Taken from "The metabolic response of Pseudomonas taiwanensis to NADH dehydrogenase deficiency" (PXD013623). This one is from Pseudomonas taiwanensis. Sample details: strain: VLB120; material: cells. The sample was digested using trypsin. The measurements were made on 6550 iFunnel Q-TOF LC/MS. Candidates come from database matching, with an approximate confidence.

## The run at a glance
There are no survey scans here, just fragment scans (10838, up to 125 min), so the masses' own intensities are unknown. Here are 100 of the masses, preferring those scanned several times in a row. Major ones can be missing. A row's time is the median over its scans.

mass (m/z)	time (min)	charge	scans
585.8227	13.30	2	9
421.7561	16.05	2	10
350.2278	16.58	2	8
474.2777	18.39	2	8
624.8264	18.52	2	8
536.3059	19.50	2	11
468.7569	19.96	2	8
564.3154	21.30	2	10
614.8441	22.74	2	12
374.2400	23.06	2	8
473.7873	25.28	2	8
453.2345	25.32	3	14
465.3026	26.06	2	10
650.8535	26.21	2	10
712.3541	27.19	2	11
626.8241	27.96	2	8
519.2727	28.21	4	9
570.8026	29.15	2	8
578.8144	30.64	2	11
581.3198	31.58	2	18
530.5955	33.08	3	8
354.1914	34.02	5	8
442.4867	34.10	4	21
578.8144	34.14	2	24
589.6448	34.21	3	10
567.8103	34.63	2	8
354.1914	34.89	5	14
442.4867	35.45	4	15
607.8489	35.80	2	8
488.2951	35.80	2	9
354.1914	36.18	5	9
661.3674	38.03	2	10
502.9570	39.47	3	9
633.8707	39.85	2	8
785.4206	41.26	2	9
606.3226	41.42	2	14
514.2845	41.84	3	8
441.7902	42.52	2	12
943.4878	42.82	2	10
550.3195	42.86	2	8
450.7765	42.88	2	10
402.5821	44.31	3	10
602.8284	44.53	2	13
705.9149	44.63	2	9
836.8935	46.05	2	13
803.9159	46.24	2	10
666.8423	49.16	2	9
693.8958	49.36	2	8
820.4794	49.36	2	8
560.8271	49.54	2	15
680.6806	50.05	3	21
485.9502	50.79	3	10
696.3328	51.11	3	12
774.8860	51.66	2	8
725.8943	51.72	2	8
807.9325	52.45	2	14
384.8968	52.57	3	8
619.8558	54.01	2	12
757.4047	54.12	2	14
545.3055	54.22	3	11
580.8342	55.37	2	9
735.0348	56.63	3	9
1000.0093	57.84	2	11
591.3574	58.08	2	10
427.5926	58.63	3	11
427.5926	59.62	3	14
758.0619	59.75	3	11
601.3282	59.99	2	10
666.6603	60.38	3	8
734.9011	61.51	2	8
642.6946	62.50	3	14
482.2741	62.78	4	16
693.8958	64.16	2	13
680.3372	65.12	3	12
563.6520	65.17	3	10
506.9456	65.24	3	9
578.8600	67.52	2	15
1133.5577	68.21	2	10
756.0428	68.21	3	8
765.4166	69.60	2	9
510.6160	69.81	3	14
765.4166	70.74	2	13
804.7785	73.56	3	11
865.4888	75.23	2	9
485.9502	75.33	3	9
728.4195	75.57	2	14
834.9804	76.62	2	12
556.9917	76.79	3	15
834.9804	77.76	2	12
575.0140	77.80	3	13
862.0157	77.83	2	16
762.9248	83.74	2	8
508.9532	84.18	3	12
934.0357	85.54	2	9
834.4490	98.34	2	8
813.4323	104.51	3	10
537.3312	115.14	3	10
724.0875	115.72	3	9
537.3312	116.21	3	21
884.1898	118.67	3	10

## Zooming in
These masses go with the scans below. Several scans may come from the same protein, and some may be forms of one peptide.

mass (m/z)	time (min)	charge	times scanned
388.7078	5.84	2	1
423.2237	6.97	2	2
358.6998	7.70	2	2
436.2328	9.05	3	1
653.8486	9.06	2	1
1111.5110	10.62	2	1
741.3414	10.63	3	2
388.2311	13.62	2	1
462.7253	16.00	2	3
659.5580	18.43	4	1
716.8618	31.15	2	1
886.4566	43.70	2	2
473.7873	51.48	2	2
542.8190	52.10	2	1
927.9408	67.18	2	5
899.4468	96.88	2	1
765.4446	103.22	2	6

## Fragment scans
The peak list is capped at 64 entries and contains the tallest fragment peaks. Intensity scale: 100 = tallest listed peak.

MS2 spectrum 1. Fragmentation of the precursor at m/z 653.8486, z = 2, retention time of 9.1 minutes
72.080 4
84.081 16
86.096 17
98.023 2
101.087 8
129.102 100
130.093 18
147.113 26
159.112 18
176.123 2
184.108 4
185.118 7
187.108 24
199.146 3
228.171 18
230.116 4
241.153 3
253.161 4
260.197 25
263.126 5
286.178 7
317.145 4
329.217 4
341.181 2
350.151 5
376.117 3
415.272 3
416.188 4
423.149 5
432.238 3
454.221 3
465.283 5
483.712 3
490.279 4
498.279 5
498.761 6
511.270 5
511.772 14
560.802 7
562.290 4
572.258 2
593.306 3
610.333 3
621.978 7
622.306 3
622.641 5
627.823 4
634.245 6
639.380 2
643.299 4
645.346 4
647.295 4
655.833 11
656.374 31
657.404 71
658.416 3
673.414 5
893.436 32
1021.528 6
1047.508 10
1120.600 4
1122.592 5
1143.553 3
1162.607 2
Suggested sequence: SVVKPNSYGDIK
ID confidence: 99%
From: OmpA family protein (HU747_24590, A0ABR6VE37)
Fragment annotation:
- y1, 147.11
- y2, 260.20
- y8, 893.44
- y9, 1021.53
- y9^2, 511.27
- y10, 1120.60
- y10^2, 560.80
- y11^2, 610.33
- b2, 187.11
- b3, 286.18
- b10, 1047.51
- y1-H2O, 129.10
- b11-NH3, 1143.55
- a2, 159.11
- parent-NH3^2, 645.35
- internal SYGD, 423.15
- internal PNSYGD, 634.25
- immonium V, 72.08
- immonium K-NH3, 84.08
- immonium L/I, 86.10

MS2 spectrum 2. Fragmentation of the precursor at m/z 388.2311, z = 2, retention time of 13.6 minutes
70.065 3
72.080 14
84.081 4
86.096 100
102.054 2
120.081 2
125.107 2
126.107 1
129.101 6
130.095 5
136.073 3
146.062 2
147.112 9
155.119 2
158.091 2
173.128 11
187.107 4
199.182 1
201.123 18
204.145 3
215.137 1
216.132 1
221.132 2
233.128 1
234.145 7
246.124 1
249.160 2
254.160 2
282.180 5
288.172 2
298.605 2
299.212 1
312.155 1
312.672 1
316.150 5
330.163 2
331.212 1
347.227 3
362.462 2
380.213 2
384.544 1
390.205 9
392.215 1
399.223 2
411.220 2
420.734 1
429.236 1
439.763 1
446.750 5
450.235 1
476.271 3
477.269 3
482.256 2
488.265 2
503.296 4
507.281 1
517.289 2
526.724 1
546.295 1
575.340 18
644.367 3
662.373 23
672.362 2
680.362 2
Suggested sequence: LSVELSK
ID confidence: 90%
Fragment annotation:
- y1, 147.11
- y2, 234.15
- y3, 347.23
- y4, 476.27
- y5, 575.34
- y5^2, 288.17
- y6, 662.37
- b2, 201.12
- b4, 429.24
- y1-H2O, 129.10
- y2-H2O, 216.13
- y6-H2O, 644.37
- b3-H2O, 282.18
- b4-H2O, 411.22
- a2, 173.13
- internal SV, 187.11
- internal SVE, 316.15
- immonium V, 72.08
- immonium K-NH3, 84.08
- immonium L/I, 86.10
- immonium E, 102.05

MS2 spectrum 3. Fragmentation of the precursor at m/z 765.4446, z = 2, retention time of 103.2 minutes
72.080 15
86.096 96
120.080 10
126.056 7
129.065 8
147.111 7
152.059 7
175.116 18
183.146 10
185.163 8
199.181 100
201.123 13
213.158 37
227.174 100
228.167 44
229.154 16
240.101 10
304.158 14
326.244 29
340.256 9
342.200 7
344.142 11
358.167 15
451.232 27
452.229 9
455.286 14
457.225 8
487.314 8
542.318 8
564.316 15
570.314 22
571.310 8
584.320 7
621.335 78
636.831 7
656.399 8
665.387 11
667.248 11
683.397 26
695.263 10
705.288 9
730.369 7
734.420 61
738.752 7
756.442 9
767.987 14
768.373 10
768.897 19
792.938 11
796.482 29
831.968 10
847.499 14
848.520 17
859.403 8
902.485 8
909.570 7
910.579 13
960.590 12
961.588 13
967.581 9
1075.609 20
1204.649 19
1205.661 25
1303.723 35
Suggested sequence: ILVEDLLLGLFER
ID confidence: 99%
From: Type VI secretion system ATPase TssH (tssH, A0ABR6V4B0)
Fragment annotation:
- y1, 175.12
- y2, 304.16
- y3, 451.23
- y4, 564.32
- y5, 621.34
- y6, 734.42
- y7, 847.50
- y8, 960.59
- y9, 1075.61
- y10, 1204.65
- y11, 1303.72
- b2, 227.17
- b3, 326.24
- b4, 455.29
- b5, 570.31
- b6, 683.40
- b7, 796.48
- b8, 909.57
- b6-H2O, 665.39
- a2, 199.18
- a5, 542.32
- parent-H2O^2, 756.44
- internal LV-CO, 185.16
- internal LV, 213.16
- internal LLL, 340.26
- internal LVE, 342.20
- internal VED, 344.14
- immonium V, 72.08
- immonium L/I, 86.10
- immonium F, 120.08
- y8 M+1, 961.59
- y10 M+1, 1205.66

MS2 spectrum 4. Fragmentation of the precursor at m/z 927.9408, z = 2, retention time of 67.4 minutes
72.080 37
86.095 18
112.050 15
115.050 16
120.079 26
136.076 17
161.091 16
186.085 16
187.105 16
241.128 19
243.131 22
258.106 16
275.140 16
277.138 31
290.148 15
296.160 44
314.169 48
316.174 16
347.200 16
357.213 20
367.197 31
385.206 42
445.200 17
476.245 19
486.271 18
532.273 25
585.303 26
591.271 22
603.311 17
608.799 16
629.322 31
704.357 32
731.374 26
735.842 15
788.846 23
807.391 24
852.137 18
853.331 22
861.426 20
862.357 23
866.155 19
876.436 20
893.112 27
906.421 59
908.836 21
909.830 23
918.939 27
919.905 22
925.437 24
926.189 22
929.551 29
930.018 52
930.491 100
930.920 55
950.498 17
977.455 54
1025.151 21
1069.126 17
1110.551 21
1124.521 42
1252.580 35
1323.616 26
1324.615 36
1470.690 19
Suggested sequence: ELAAFAQFASDLDEATR
ID confidence: 99%
From: ATP synthase subunit alpha (atpA, A0ABR6V6X8)
Fragment annotation:
- y3, 347.20
- y4, 476.25
- y5, 591.27
- y6, 704.36
- y8, 906.42
- y9, 977.46
- y10, 1124.52
- y11, 1252.58
- y12, 1323.62
- y13, 1470.69
- y13^2, 735.84
- b2, 243.13
- b3, 314.17
- b4, 385.21
- b5, 532.27
- b6, 603.31
- b7, 731.37
- y8-NH3^2, 445.20
- b3-H2O, 296.16
- b4-H2O, 367.20
- b6-H2O, 585.30
- b8-NH3, 861.43
- a4, 357.21
- parent-H2O^2, 918.94
- internal AAF, 290.15
- immonium L/I, 86.10
- immonium F, 120.08
- y12 M+1, 1324.62

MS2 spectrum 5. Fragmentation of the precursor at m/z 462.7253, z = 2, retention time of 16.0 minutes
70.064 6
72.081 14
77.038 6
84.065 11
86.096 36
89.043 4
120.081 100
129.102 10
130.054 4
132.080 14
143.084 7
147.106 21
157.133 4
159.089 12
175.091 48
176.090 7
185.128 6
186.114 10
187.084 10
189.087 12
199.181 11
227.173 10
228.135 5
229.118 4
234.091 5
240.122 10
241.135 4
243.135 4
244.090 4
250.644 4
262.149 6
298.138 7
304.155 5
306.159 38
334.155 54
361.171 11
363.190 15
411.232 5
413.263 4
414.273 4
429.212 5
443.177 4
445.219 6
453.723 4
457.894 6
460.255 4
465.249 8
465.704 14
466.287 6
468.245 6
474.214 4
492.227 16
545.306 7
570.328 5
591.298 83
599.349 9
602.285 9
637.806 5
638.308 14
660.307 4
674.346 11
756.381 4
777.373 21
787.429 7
Suggested sequence: FWVESEK
ID confidence: 98%
From: Large ribosomal subunit protein bL28 (rpmB, A0ABR6V7S8)
Fragment annotation:
- y3, 363.19
- y4, 492.23
- y5, 591.30
- y6, 777.37
- b2, 334.16
- y1-H2O, 129.10
- y4-H2O, 474.21
- a2, 306.16
- parent-H2O^2, 453.72
- internal VE, 229.12
- immonium V, 72.08
- immonium F, 120.08
- immonium W, 159.09

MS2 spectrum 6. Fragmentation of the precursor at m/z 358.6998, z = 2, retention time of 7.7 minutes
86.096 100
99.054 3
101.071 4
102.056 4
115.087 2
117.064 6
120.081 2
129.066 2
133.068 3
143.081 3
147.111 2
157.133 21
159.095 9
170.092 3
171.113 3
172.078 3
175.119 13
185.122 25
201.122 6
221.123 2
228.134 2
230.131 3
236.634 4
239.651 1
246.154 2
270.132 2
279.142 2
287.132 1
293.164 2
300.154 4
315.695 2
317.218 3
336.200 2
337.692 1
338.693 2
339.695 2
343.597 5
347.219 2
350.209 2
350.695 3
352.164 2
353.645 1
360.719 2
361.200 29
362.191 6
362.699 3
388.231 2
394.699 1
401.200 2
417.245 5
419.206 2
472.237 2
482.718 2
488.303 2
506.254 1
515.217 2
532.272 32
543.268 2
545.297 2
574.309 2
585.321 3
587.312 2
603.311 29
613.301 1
Suggested sequence: no confident match

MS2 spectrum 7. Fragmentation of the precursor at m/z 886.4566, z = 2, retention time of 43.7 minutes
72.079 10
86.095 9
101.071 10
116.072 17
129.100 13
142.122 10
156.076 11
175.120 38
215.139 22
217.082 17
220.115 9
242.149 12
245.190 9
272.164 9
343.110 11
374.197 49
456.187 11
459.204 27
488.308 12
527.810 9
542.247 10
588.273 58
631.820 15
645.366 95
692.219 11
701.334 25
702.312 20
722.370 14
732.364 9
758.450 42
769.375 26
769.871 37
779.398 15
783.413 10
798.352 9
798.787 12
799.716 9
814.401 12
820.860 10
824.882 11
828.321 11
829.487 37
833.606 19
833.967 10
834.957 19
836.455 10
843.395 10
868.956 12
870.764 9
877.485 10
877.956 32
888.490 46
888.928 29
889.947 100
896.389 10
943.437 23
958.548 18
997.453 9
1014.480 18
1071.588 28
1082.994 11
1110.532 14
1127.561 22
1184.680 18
Suggested sequence: ITDEELNQAIGTIAQR
ID confidence: 99%
From: Chaperone SurA (surA, A0A7L9GIC7)
Fragment annotation:
- y1, 175.12
- y6, 645.37
- y7, 758.45
- y8, 829.49
- y10, 1071.59
- y11, 1184.68
- y14^2, 779.40
- b2, 215.14
- b4, 459.20
- b6, 701.33
- b8, 943.44
- b9, 1014.48
- b10, 1127.56
- b7-NH3, 798.35
- b9-NH3, 997.45
- b10-NH3, 1110.53
- parent-NH3^2, 877.96
- internal AIG, 242.15
- immonium L/I, 86.10
- immonium Q, 101.07

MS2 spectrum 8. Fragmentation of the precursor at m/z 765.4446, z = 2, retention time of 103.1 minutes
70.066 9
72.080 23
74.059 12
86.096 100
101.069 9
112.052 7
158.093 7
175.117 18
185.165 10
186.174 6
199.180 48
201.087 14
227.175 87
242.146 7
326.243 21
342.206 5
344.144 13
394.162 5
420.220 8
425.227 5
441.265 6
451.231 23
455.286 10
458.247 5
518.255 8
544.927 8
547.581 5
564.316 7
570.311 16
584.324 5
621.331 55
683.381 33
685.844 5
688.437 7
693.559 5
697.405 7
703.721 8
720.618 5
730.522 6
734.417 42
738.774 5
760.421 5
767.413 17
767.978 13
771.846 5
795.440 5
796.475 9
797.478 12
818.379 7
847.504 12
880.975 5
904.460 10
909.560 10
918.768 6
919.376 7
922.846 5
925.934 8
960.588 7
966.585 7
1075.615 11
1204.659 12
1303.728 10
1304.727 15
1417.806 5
Same precursor as scan 3 and at about the same time. The peaks in common include that scan's y4, y5, y6, y7, y8, y9, y10 and y11.
Suggested sequence: ILVEDLLLGLFER
ID confidence: 99%
From: Type VI secretion system ATPase TssH (tssH, A0ABR6V4B0)
Fragment annotation:
- y1, 175.12
- y3, 451.23
- y4, 564.32
- y5, 621.33
- y6, 734.42
- y7, 847.50
- y8, 960.59
- y9, 1075.62
- y10, 1204.66
- y11, 1303.73
- b2, 227.18
- b3, 326.24
- b4, 455.29
- b5, 570.31
- b7, 796.48
- b8, 909.56
- b9, 966.59
- y1-NH3, 158.09
- a2, 199.18
- internal VED, 344.14
- immonium V, 72.08
- immonium L/I, 86.10
- y11 M+1, 1304.73

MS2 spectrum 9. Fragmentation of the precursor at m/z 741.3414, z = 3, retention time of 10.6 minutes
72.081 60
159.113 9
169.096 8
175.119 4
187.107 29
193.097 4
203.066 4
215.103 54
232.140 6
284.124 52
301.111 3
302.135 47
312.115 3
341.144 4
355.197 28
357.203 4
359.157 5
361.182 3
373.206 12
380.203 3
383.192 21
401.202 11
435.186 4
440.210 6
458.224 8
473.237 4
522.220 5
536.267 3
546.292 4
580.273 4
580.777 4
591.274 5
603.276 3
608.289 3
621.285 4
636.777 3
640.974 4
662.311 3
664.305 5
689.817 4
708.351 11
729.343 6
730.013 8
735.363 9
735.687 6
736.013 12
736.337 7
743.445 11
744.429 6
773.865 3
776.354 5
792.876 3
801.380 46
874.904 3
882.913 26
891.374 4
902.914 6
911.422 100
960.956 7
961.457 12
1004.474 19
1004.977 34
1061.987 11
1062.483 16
Suggested sequence: VDSVGYGETRPVADNATEEGR
ID confidence: 99%
From: OmpA family protein (HU747_24590, A0ABR6VE37)
Fragment annotation:
- y1, 175.12
- y2, 232.14
- y3, 361.18
- y5, 591.27
- y6, 662.31
- y7, 776.35
- y8, 891.37
- y13^2, 708.35
- y15^2, 801.38
- y16^2, 882.91
- y17^2, 911.42
- y18^2, 960.96
- y18^3, 640.97
- y19^2, 1004.47
- y20^2, 1061.99
- b2, 215.10
- b3, 302.14
- b4, 401.20
- b5, 458.22
- b6, 621.29
- y17-NH3^2, 902.91
- b3-H2O, 284.12
- b4-H2O, 383.19
- b5-H2O, 440.21
- b6-H2O, 603.28
- a2, 187.11
- a4, 373.21
- internal DS, 203.07
- internal DSVG, 359.16
- immonium V, 72.08
- y18^2 M+1, 961.46
- y19^2 M+1, 1004.98
- y20^2 M+1, 1062.48

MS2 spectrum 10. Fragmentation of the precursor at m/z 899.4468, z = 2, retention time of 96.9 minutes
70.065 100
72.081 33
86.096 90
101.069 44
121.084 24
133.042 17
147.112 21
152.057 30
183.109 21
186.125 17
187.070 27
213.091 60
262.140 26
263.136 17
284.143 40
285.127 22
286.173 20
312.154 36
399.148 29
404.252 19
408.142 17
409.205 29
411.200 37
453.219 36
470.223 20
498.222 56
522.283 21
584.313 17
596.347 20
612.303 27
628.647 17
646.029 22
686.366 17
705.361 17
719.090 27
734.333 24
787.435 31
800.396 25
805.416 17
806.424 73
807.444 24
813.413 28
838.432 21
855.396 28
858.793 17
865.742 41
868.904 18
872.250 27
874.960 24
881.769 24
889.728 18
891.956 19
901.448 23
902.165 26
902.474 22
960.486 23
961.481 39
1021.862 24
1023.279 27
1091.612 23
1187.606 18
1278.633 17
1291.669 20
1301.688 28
Suggested sequence: ADPDVLNLFYQIFDK
ID confidence: 99%
From: Type VI secretion system ATPase TssH (tssH, A0ABR6V4B0)
Fragment annotation:
- y1, 147.11
- y2, 262.14
- y3, 409.21
- y4, 522.28
- y6, 813.41
- y7, 960.49
- y9, 1187.61
- y13^2, 806.42
- b2, 187.07
- b4, 399.15
- b5, 498.22
- b8, 838.43
- a5, 470.22
- internal PDV, 312.15
- immonium P, 70.07
- immonium V, 72.08
- immonium L/I, 86.10
- immonium Q, 101.07

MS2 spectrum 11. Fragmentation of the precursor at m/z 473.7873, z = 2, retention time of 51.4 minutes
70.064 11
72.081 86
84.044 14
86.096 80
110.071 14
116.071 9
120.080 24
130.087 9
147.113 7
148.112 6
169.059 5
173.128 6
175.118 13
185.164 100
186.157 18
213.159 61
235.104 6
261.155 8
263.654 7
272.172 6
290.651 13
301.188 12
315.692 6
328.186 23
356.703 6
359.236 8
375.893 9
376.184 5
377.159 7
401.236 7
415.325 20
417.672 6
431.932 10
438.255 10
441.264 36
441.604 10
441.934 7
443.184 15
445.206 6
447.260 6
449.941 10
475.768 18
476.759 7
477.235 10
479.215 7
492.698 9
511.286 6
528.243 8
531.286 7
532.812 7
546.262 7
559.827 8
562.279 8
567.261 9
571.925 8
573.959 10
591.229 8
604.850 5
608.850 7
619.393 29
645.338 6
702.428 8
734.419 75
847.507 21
Suggested sequence: VLDFLLAR
ID confidence: 95%
From: 3-oxoadipate enol-lactonase (pcaD, A0ABR6V8T2)
Fragment annotation:
- y1, 175.12
- y3, 359.24
- y5, 619.39
- y6, 734.42
- y7, 847.51
- b2, 213.16
- b3, 328.19
- a2, 185.16
- internal LDF, 376.18
- immonium V, 72.08
- immonium L/I, 86.10
- immonium F, 120.08

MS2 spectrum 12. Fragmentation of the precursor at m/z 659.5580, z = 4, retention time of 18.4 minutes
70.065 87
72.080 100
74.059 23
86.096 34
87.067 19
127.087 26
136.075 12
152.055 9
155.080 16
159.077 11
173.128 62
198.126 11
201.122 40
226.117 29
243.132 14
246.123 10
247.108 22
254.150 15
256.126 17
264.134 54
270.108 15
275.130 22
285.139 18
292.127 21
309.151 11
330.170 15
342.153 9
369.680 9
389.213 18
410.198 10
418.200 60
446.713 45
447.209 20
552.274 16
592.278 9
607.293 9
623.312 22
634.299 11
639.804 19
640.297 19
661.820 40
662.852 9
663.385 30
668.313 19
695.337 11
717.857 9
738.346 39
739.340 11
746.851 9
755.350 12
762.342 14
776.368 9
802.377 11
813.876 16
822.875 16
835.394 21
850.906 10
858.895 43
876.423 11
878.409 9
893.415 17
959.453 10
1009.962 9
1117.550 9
Suggested sequence: QYPQTTTVVEGHTDSVGPDAYNQK
ID confidence: 90%
From: OmpA family protein (HU747_24590, A0ABR6VE37)
Fragment annotation:
- y1^2, 74.06
- y3, 389.21
- y4, 552.27
- y5, 623.31
- y6, 738.35
- y6^2, 369.68
- y7, 835.39
- y7^2, 418.20
- y8^2, 446.71
- y16^2, 858.90
- b2, 292.13
- b15^2, 822.88
- b7-H2O, 802.38
- b15-H2O^2, 813.88
- a2, 264.13
- internal GP-CO, 127.09
- internal GP, 155.08
- internal TV-CO, 173.13
- internal TV, 201.12
- internal PQ, 226.12
- internal VGP, 254.15
- internal GPD, 270.11
- immonium P, 70.07
- immonium V, 72.08
- immonium Y, 136.08

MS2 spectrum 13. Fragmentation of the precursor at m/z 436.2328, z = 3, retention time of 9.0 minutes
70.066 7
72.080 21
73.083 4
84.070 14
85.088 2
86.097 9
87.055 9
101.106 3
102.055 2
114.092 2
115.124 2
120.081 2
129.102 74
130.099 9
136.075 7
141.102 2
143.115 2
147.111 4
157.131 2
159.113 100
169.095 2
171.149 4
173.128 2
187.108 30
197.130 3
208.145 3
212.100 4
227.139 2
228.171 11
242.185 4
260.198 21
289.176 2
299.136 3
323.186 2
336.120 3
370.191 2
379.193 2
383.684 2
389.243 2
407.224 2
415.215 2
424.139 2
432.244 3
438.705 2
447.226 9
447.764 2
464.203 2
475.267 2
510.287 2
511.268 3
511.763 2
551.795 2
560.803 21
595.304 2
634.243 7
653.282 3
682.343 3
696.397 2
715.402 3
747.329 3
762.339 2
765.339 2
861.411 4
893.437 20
The same neutral mass as scan 1, in a different charge state and at about the same time. The peaks in common include that scan's b2, y1, y2, y8, y9^2 and y10^2.
Suggested sequence: SVVKPNSYGDIK
ID confidence: 99%
From: OmpA family protein (HU747_24590, A0ABR6VE37)
Fragment annotation:
- y1, 147.11
- y2, 260.20
- y4, 432.24
- y5, 595.30
- y6, 682.34
- y8, 893.44
- y8^2, 447.23
- y9^2, 511.27
- y10^2, 560.80
- b2, 187.11
- y1-H2O, 129.10
- y2-H2O, 242.19
- y4-NH3, 415.22
- y8-NH3^2, 438.71
- y10-H2O^2, 551.80
- b2-H2O, 169.10
- a2, 159.11
- internal VK, 228.17
- internal PNS, 299.14
- internal YGD, 336.12
- internal PNSYGD, 634.24
- immonium P, 70.07
- immonium V, 72.08
- immonium L/I, 86.10
- immonium N, 87.06
- immonium K, 101.11
- immonium Y, 136.08
- immonium V M+1, 73.08

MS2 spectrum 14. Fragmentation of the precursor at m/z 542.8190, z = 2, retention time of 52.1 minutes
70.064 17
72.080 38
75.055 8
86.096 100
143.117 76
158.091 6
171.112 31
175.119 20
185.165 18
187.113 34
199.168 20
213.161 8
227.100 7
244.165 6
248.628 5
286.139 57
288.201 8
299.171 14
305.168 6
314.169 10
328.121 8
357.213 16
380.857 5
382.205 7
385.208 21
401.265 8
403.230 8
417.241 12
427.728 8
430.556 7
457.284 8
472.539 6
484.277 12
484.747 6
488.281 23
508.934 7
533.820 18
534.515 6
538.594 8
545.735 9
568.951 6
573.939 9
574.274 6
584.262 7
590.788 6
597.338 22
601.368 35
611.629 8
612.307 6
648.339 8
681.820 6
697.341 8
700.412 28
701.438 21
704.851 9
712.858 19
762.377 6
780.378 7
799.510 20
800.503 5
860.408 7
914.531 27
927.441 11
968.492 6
Suggested sequence: GIDVVLAELR
ID confidence: 99%
From: Large ribosomal subunit protein bL28 (rpmB, A0ABR6V7S8)
Fragment annotation:
- y1, 175.12
- y2, 288.20
- y3, 417.24
- y4, 488.28
- y5, 601.37
- y7, 799.51
- y8, 914.53
- b2, 171.11
- b3, 286.14
- b4, 385.21
- b5, 484.28
- y1-NH3, 158.09
- a2, 143.12
- a4, 357.21
- parent-H2O^2, 533.82
- internal VL-CO, 185.17
- internal VL, 213.16
- internal DVV, 314.17
- immonium V, 72.08
- immonium L/I, 86.10

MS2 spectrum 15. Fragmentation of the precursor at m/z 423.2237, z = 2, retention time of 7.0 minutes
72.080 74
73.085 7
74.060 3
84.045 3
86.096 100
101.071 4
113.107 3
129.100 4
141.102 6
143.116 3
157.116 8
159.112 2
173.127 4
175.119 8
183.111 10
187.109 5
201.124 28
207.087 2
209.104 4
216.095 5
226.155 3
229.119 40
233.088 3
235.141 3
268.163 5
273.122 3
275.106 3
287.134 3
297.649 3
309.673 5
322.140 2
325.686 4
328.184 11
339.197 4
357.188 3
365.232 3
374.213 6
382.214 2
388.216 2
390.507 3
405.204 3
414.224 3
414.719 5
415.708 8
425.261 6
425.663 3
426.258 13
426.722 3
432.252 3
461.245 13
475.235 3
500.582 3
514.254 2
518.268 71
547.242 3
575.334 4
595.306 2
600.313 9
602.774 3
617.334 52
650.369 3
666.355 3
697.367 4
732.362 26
Suggested sequence: LDVGSQAR
ID confidence: 99%
From: ATP synthase subunit alpha (atpA, A0ABR6V6X8)
Fragment annotation:
- y1, 175.12
- y3, 374.21
- y4, 461.25
- y5, 518.27
- y6, 617.33
- y7, 732.36
- b2, 229.12
- b3, 328.18
- y3-NH3, 357.19
- y6-NH3, 600.31
- a2, 201.12
- parent-H2O^2, 414.22
- parent-NH3^2, 414.72
- internal SQA, 287.13
- immonium V, 72.08
- immonium Q-NH3, 84.05
- immonium L/I, 86.10
- immonium Q, 101.07
- immonium V M+1, 73.09

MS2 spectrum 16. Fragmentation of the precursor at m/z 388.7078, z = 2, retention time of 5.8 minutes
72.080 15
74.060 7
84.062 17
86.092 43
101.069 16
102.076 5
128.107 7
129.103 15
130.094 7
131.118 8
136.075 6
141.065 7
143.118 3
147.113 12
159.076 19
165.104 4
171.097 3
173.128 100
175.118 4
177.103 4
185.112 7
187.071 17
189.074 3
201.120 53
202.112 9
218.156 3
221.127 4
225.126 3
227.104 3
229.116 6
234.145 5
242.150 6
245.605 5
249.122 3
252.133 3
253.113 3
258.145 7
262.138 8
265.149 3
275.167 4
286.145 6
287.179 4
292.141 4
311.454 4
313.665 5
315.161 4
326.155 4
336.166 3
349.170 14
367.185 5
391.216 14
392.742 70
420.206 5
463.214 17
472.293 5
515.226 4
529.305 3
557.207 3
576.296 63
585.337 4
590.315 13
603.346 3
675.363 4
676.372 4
Suggested sequence: TVINSDK
ID confidence: 99%
From: RidA family protein (ICN73_06905, A0A7L9GJA0)
Fragment annotation:
- y1, 147.11
- y2, 262.14
- y3, 349.17
- y4, 463.21
- y5, 576.30
- y6, 675.36
- b2, 201.12
- y1-H2O, 129.10
- a1, 74.06
- a2, 173.13
- immonium V, 72.08

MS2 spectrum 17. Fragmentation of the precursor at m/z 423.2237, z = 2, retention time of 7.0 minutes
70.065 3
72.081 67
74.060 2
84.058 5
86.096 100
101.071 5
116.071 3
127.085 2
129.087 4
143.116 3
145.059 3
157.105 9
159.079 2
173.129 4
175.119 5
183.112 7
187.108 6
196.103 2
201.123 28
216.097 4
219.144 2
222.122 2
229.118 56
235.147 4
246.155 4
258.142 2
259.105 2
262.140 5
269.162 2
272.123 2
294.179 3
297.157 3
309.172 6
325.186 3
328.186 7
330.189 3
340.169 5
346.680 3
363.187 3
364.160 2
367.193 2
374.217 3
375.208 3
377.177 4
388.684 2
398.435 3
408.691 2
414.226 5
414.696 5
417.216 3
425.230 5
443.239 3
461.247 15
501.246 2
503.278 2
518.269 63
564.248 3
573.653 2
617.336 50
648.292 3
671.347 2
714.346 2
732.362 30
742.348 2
Same precursor as scan 15 and at about the same time. Shared peaks include that scan's b2, b3, y1, y3, y4, y5, y6 and y7.
Suggested sequence: LDVGSQAR
ID confidence: 99%
From: ATP synthase subunit alpha (atpA, A0ABR6V6X8)
Fragment annotation:
- y1, 175.12
- y2, 246.16
- y3, 374.22
- y4, 461.25
- y5, 518.27
- y6, 617.34
- y6^2, 309.17
- y7, 732.36
- b2, 229.12
- b3, 328.19
- y4-H2O, 443.24
- y4-H2O^2, 222.12
- y5-NH3, 501.25
- y7-H2O, 714.35
- b4-H2O, 367.19
- a2, 201.12
- parent-H2O^2, 414.23
- internal GS, 145.06
- internal SQ, 216.10
- internal DVG, 272.12
- immonium V, 72.08
- immonium L/I, 86.10
- immonium Q, 101.07

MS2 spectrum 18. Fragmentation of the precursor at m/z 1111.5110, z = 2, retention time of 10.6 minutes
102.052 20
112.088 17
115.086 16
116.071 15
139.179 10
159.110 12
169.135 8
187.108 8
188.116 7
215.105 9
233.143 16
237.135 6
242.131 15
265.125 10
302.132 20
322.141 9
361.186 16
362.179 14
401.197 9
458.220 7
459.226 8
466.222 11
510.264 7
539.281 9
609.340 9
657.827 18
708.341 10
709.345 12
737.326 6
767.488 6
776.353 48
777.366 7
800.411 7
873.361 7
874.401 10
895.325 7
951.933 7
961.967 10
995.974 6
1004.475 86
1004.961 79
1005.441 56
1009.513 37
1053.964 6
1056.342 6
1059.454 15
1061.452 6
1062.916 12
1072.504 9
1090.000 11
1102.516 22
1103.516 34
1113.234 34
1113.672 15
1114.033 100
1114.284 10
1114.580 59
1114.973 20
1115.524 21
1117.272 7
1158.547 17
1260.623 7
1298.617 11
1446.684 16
The same neutral mass as scan 9, in a different charge state and at about the same time. Recurring here: that scan's b2, b3, b4, b5, y3, y7, y13^2 and y19^2.
Suggested sequence: VDSVGYGETRPVADNATEEGR
ID confidence: 99%
From: OmpA family protein (HU747_24590, A0ABR6VE37)
Fragment annotation:
- y3, 361.19
- y7, 776.35
- y11, 1158.55
- y12^2, 657.83
- y13^2, 708.34
- y19^2, 1004.48
- b2, 215.11
- b3, 302.13
- b4, 401.20
- b5, 458.22
- b12, 1260.62
- b14, 1446.68
- y8-H2O, 873.36
- y16-NH3^2, 874.40
- y18-H2O^2, 951.93
- y19-NH3^2, 995.97
- a2, 187.11
- parent-H2O^2, 1102.52
- immonium R-NH3, 112.09

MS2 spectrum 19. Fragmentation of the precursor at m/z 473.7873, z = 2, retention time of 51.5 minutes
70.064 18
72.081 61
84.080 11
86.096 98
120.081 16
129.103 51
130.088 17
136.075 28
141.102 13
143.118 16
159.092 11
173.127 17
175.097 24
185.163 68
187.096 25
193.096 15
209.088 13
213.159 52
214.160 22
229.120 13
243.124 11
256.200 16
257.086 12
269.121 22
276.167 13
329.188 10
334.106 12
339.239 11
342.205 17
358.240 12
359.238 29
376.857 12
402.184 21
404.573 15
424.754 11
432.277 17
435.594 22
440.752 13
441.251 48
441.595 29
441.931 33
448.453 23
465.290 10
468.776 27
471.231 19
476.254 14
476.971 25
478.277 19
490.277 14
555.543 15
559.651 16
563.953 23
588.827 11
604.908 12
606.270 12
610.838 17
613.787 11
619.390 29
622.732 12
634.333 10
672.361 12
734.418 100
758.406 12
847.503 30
The same precursor as scan 11 and at about the same time. The peaks in common include scan 11's b2, y3, y5, y6 and y7.
Suggested sequence: VLDFLLAR
ID confidence: 90%
From: 3-oxoadipate enol-lactonase (pcaD, A0ABR6V8T2)
Fragment annotation:
- y3, 359.24
- y5, 619.39
- y6, 734.42
- y7, 847.50
- b2, 213.16
- a2, 185.16
- immonium V, 72.08
- immonium L/I, 86.10
- immonium F, 120.08

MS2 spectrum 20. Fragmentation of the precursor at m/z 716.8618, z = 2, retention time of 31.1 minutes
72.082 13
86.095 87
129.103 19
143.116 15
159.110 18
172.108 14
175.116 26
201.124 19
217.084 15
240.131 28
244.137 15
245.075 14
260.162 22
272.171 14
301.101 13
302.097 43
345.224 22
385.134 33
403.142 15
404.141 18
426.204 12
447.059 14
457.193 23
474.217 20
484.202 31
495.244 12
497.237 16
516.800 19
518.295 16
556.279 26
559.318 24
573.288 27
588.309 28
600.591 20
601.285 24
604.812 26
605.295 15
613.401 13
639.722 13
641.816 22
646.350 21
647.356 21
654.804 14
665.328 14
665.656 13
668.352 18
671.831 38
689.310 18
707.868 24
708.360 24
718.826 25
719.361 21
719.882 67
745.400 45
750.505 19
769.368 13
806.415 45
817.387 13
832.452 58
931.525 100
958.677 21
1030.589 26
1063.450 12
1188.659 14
Suggested sequence: N[+0.9840]EGTVVSVSDGIVR
ID confidence: 99%
From: ATP synthase subunit alpha (atpA, A0ABR6V6X8)
Fragment annotation:
- y1, 175.12
- y5, 559.32
- y6, 646.35
- y8, 832.45
- y9, 931.53
- y10, 1030.59
- y12, 1188.66
- b2, 245.08
- b3, 302.10
- b4, 403.14
- b6, 601.29
- b4-H2O, 385.13
- b5-H2O, 484.20
- b8-H2O, 769.37
- a2, 217.08
- a6, 573.29
- parent-H2O^2, 707.87
- parent-NH3^2, 708.36
- immonium V, 72.08
- immonium L/I, 86.10

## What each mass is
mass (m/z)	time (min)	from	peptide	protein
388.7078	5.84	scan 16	TVINSDK	RidA family protein (A0A7L9GJA0)
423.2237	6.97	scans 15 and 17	LDVGSQAR	atpA
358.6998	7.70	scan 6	unassigned	-
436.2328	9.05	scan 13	SVVKPNSYGDIK	OmpA family protein (A0ABR6VE37)
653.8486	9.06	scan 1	SVVKPNSYGDIK	OmpA family protein (A0ABR6VE37)
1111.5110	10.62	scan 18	VDSVGYGETRPVADNATEEGR	OmpA family protein (A0ABR6VE37)
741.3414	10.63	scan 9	VDSVGYGETRPVADNATEEGR	OmpA family protein (A0ABR6VE37)
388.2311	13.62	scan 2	LSVELSK	-
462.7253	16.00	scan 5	FWVESEK	rpmB
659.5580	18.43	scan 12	QYPQTTTVVEGHTDSVGPDAYNQK	OmpA family protein (A0ABR6VE37)
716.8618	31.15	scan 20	N[+0.9840]EGTVVSVSDGIVR	atpA
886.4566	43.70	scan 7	ITDEELNQAIGTIAQR	surA
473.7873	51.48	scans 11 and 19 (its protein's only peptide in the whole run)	VLDFLLAR	pcaD (rests on one peptide)
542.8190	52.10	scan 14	GIDVVLAELR	rpmB
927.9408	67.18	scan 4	ELAAFAQFASDLDEATR	atpA
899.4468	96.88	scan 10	ADPDVLNLFYQIFDK	tssH
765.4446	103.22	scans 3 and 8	ILVEDLLLGLFER	tssH

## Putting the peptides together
- Scans 1, 9, 12, 13 and 18: 3 peptides of OmpA family protein (HU747_24590, A0ABR6VE37). These scans cover residues 244-255, 263-286 and 310-330 of its 345 residues.
- Scans 3, 8 and 10: 2 peptides of Type VI secretion system ATPase TssH (tssH, A0ABR6V4B0). These scans cover residues 38-50 and 689-703 of its 870 residues.
- Scans 4, 15, 17 and 20: 3 peptides of ATP synthase subunit alpha (atpA, A0ABR6V6X8). These scans cover residues 20-41 and 403-419 of its 514 residues.
- Scans 5 and 14: 2 peptides of Large ribosomal subunit protein bL28 (rpmB, A0ABR6V7S8). These scans cover residues 38-44 and 63-72 of its 78 residues.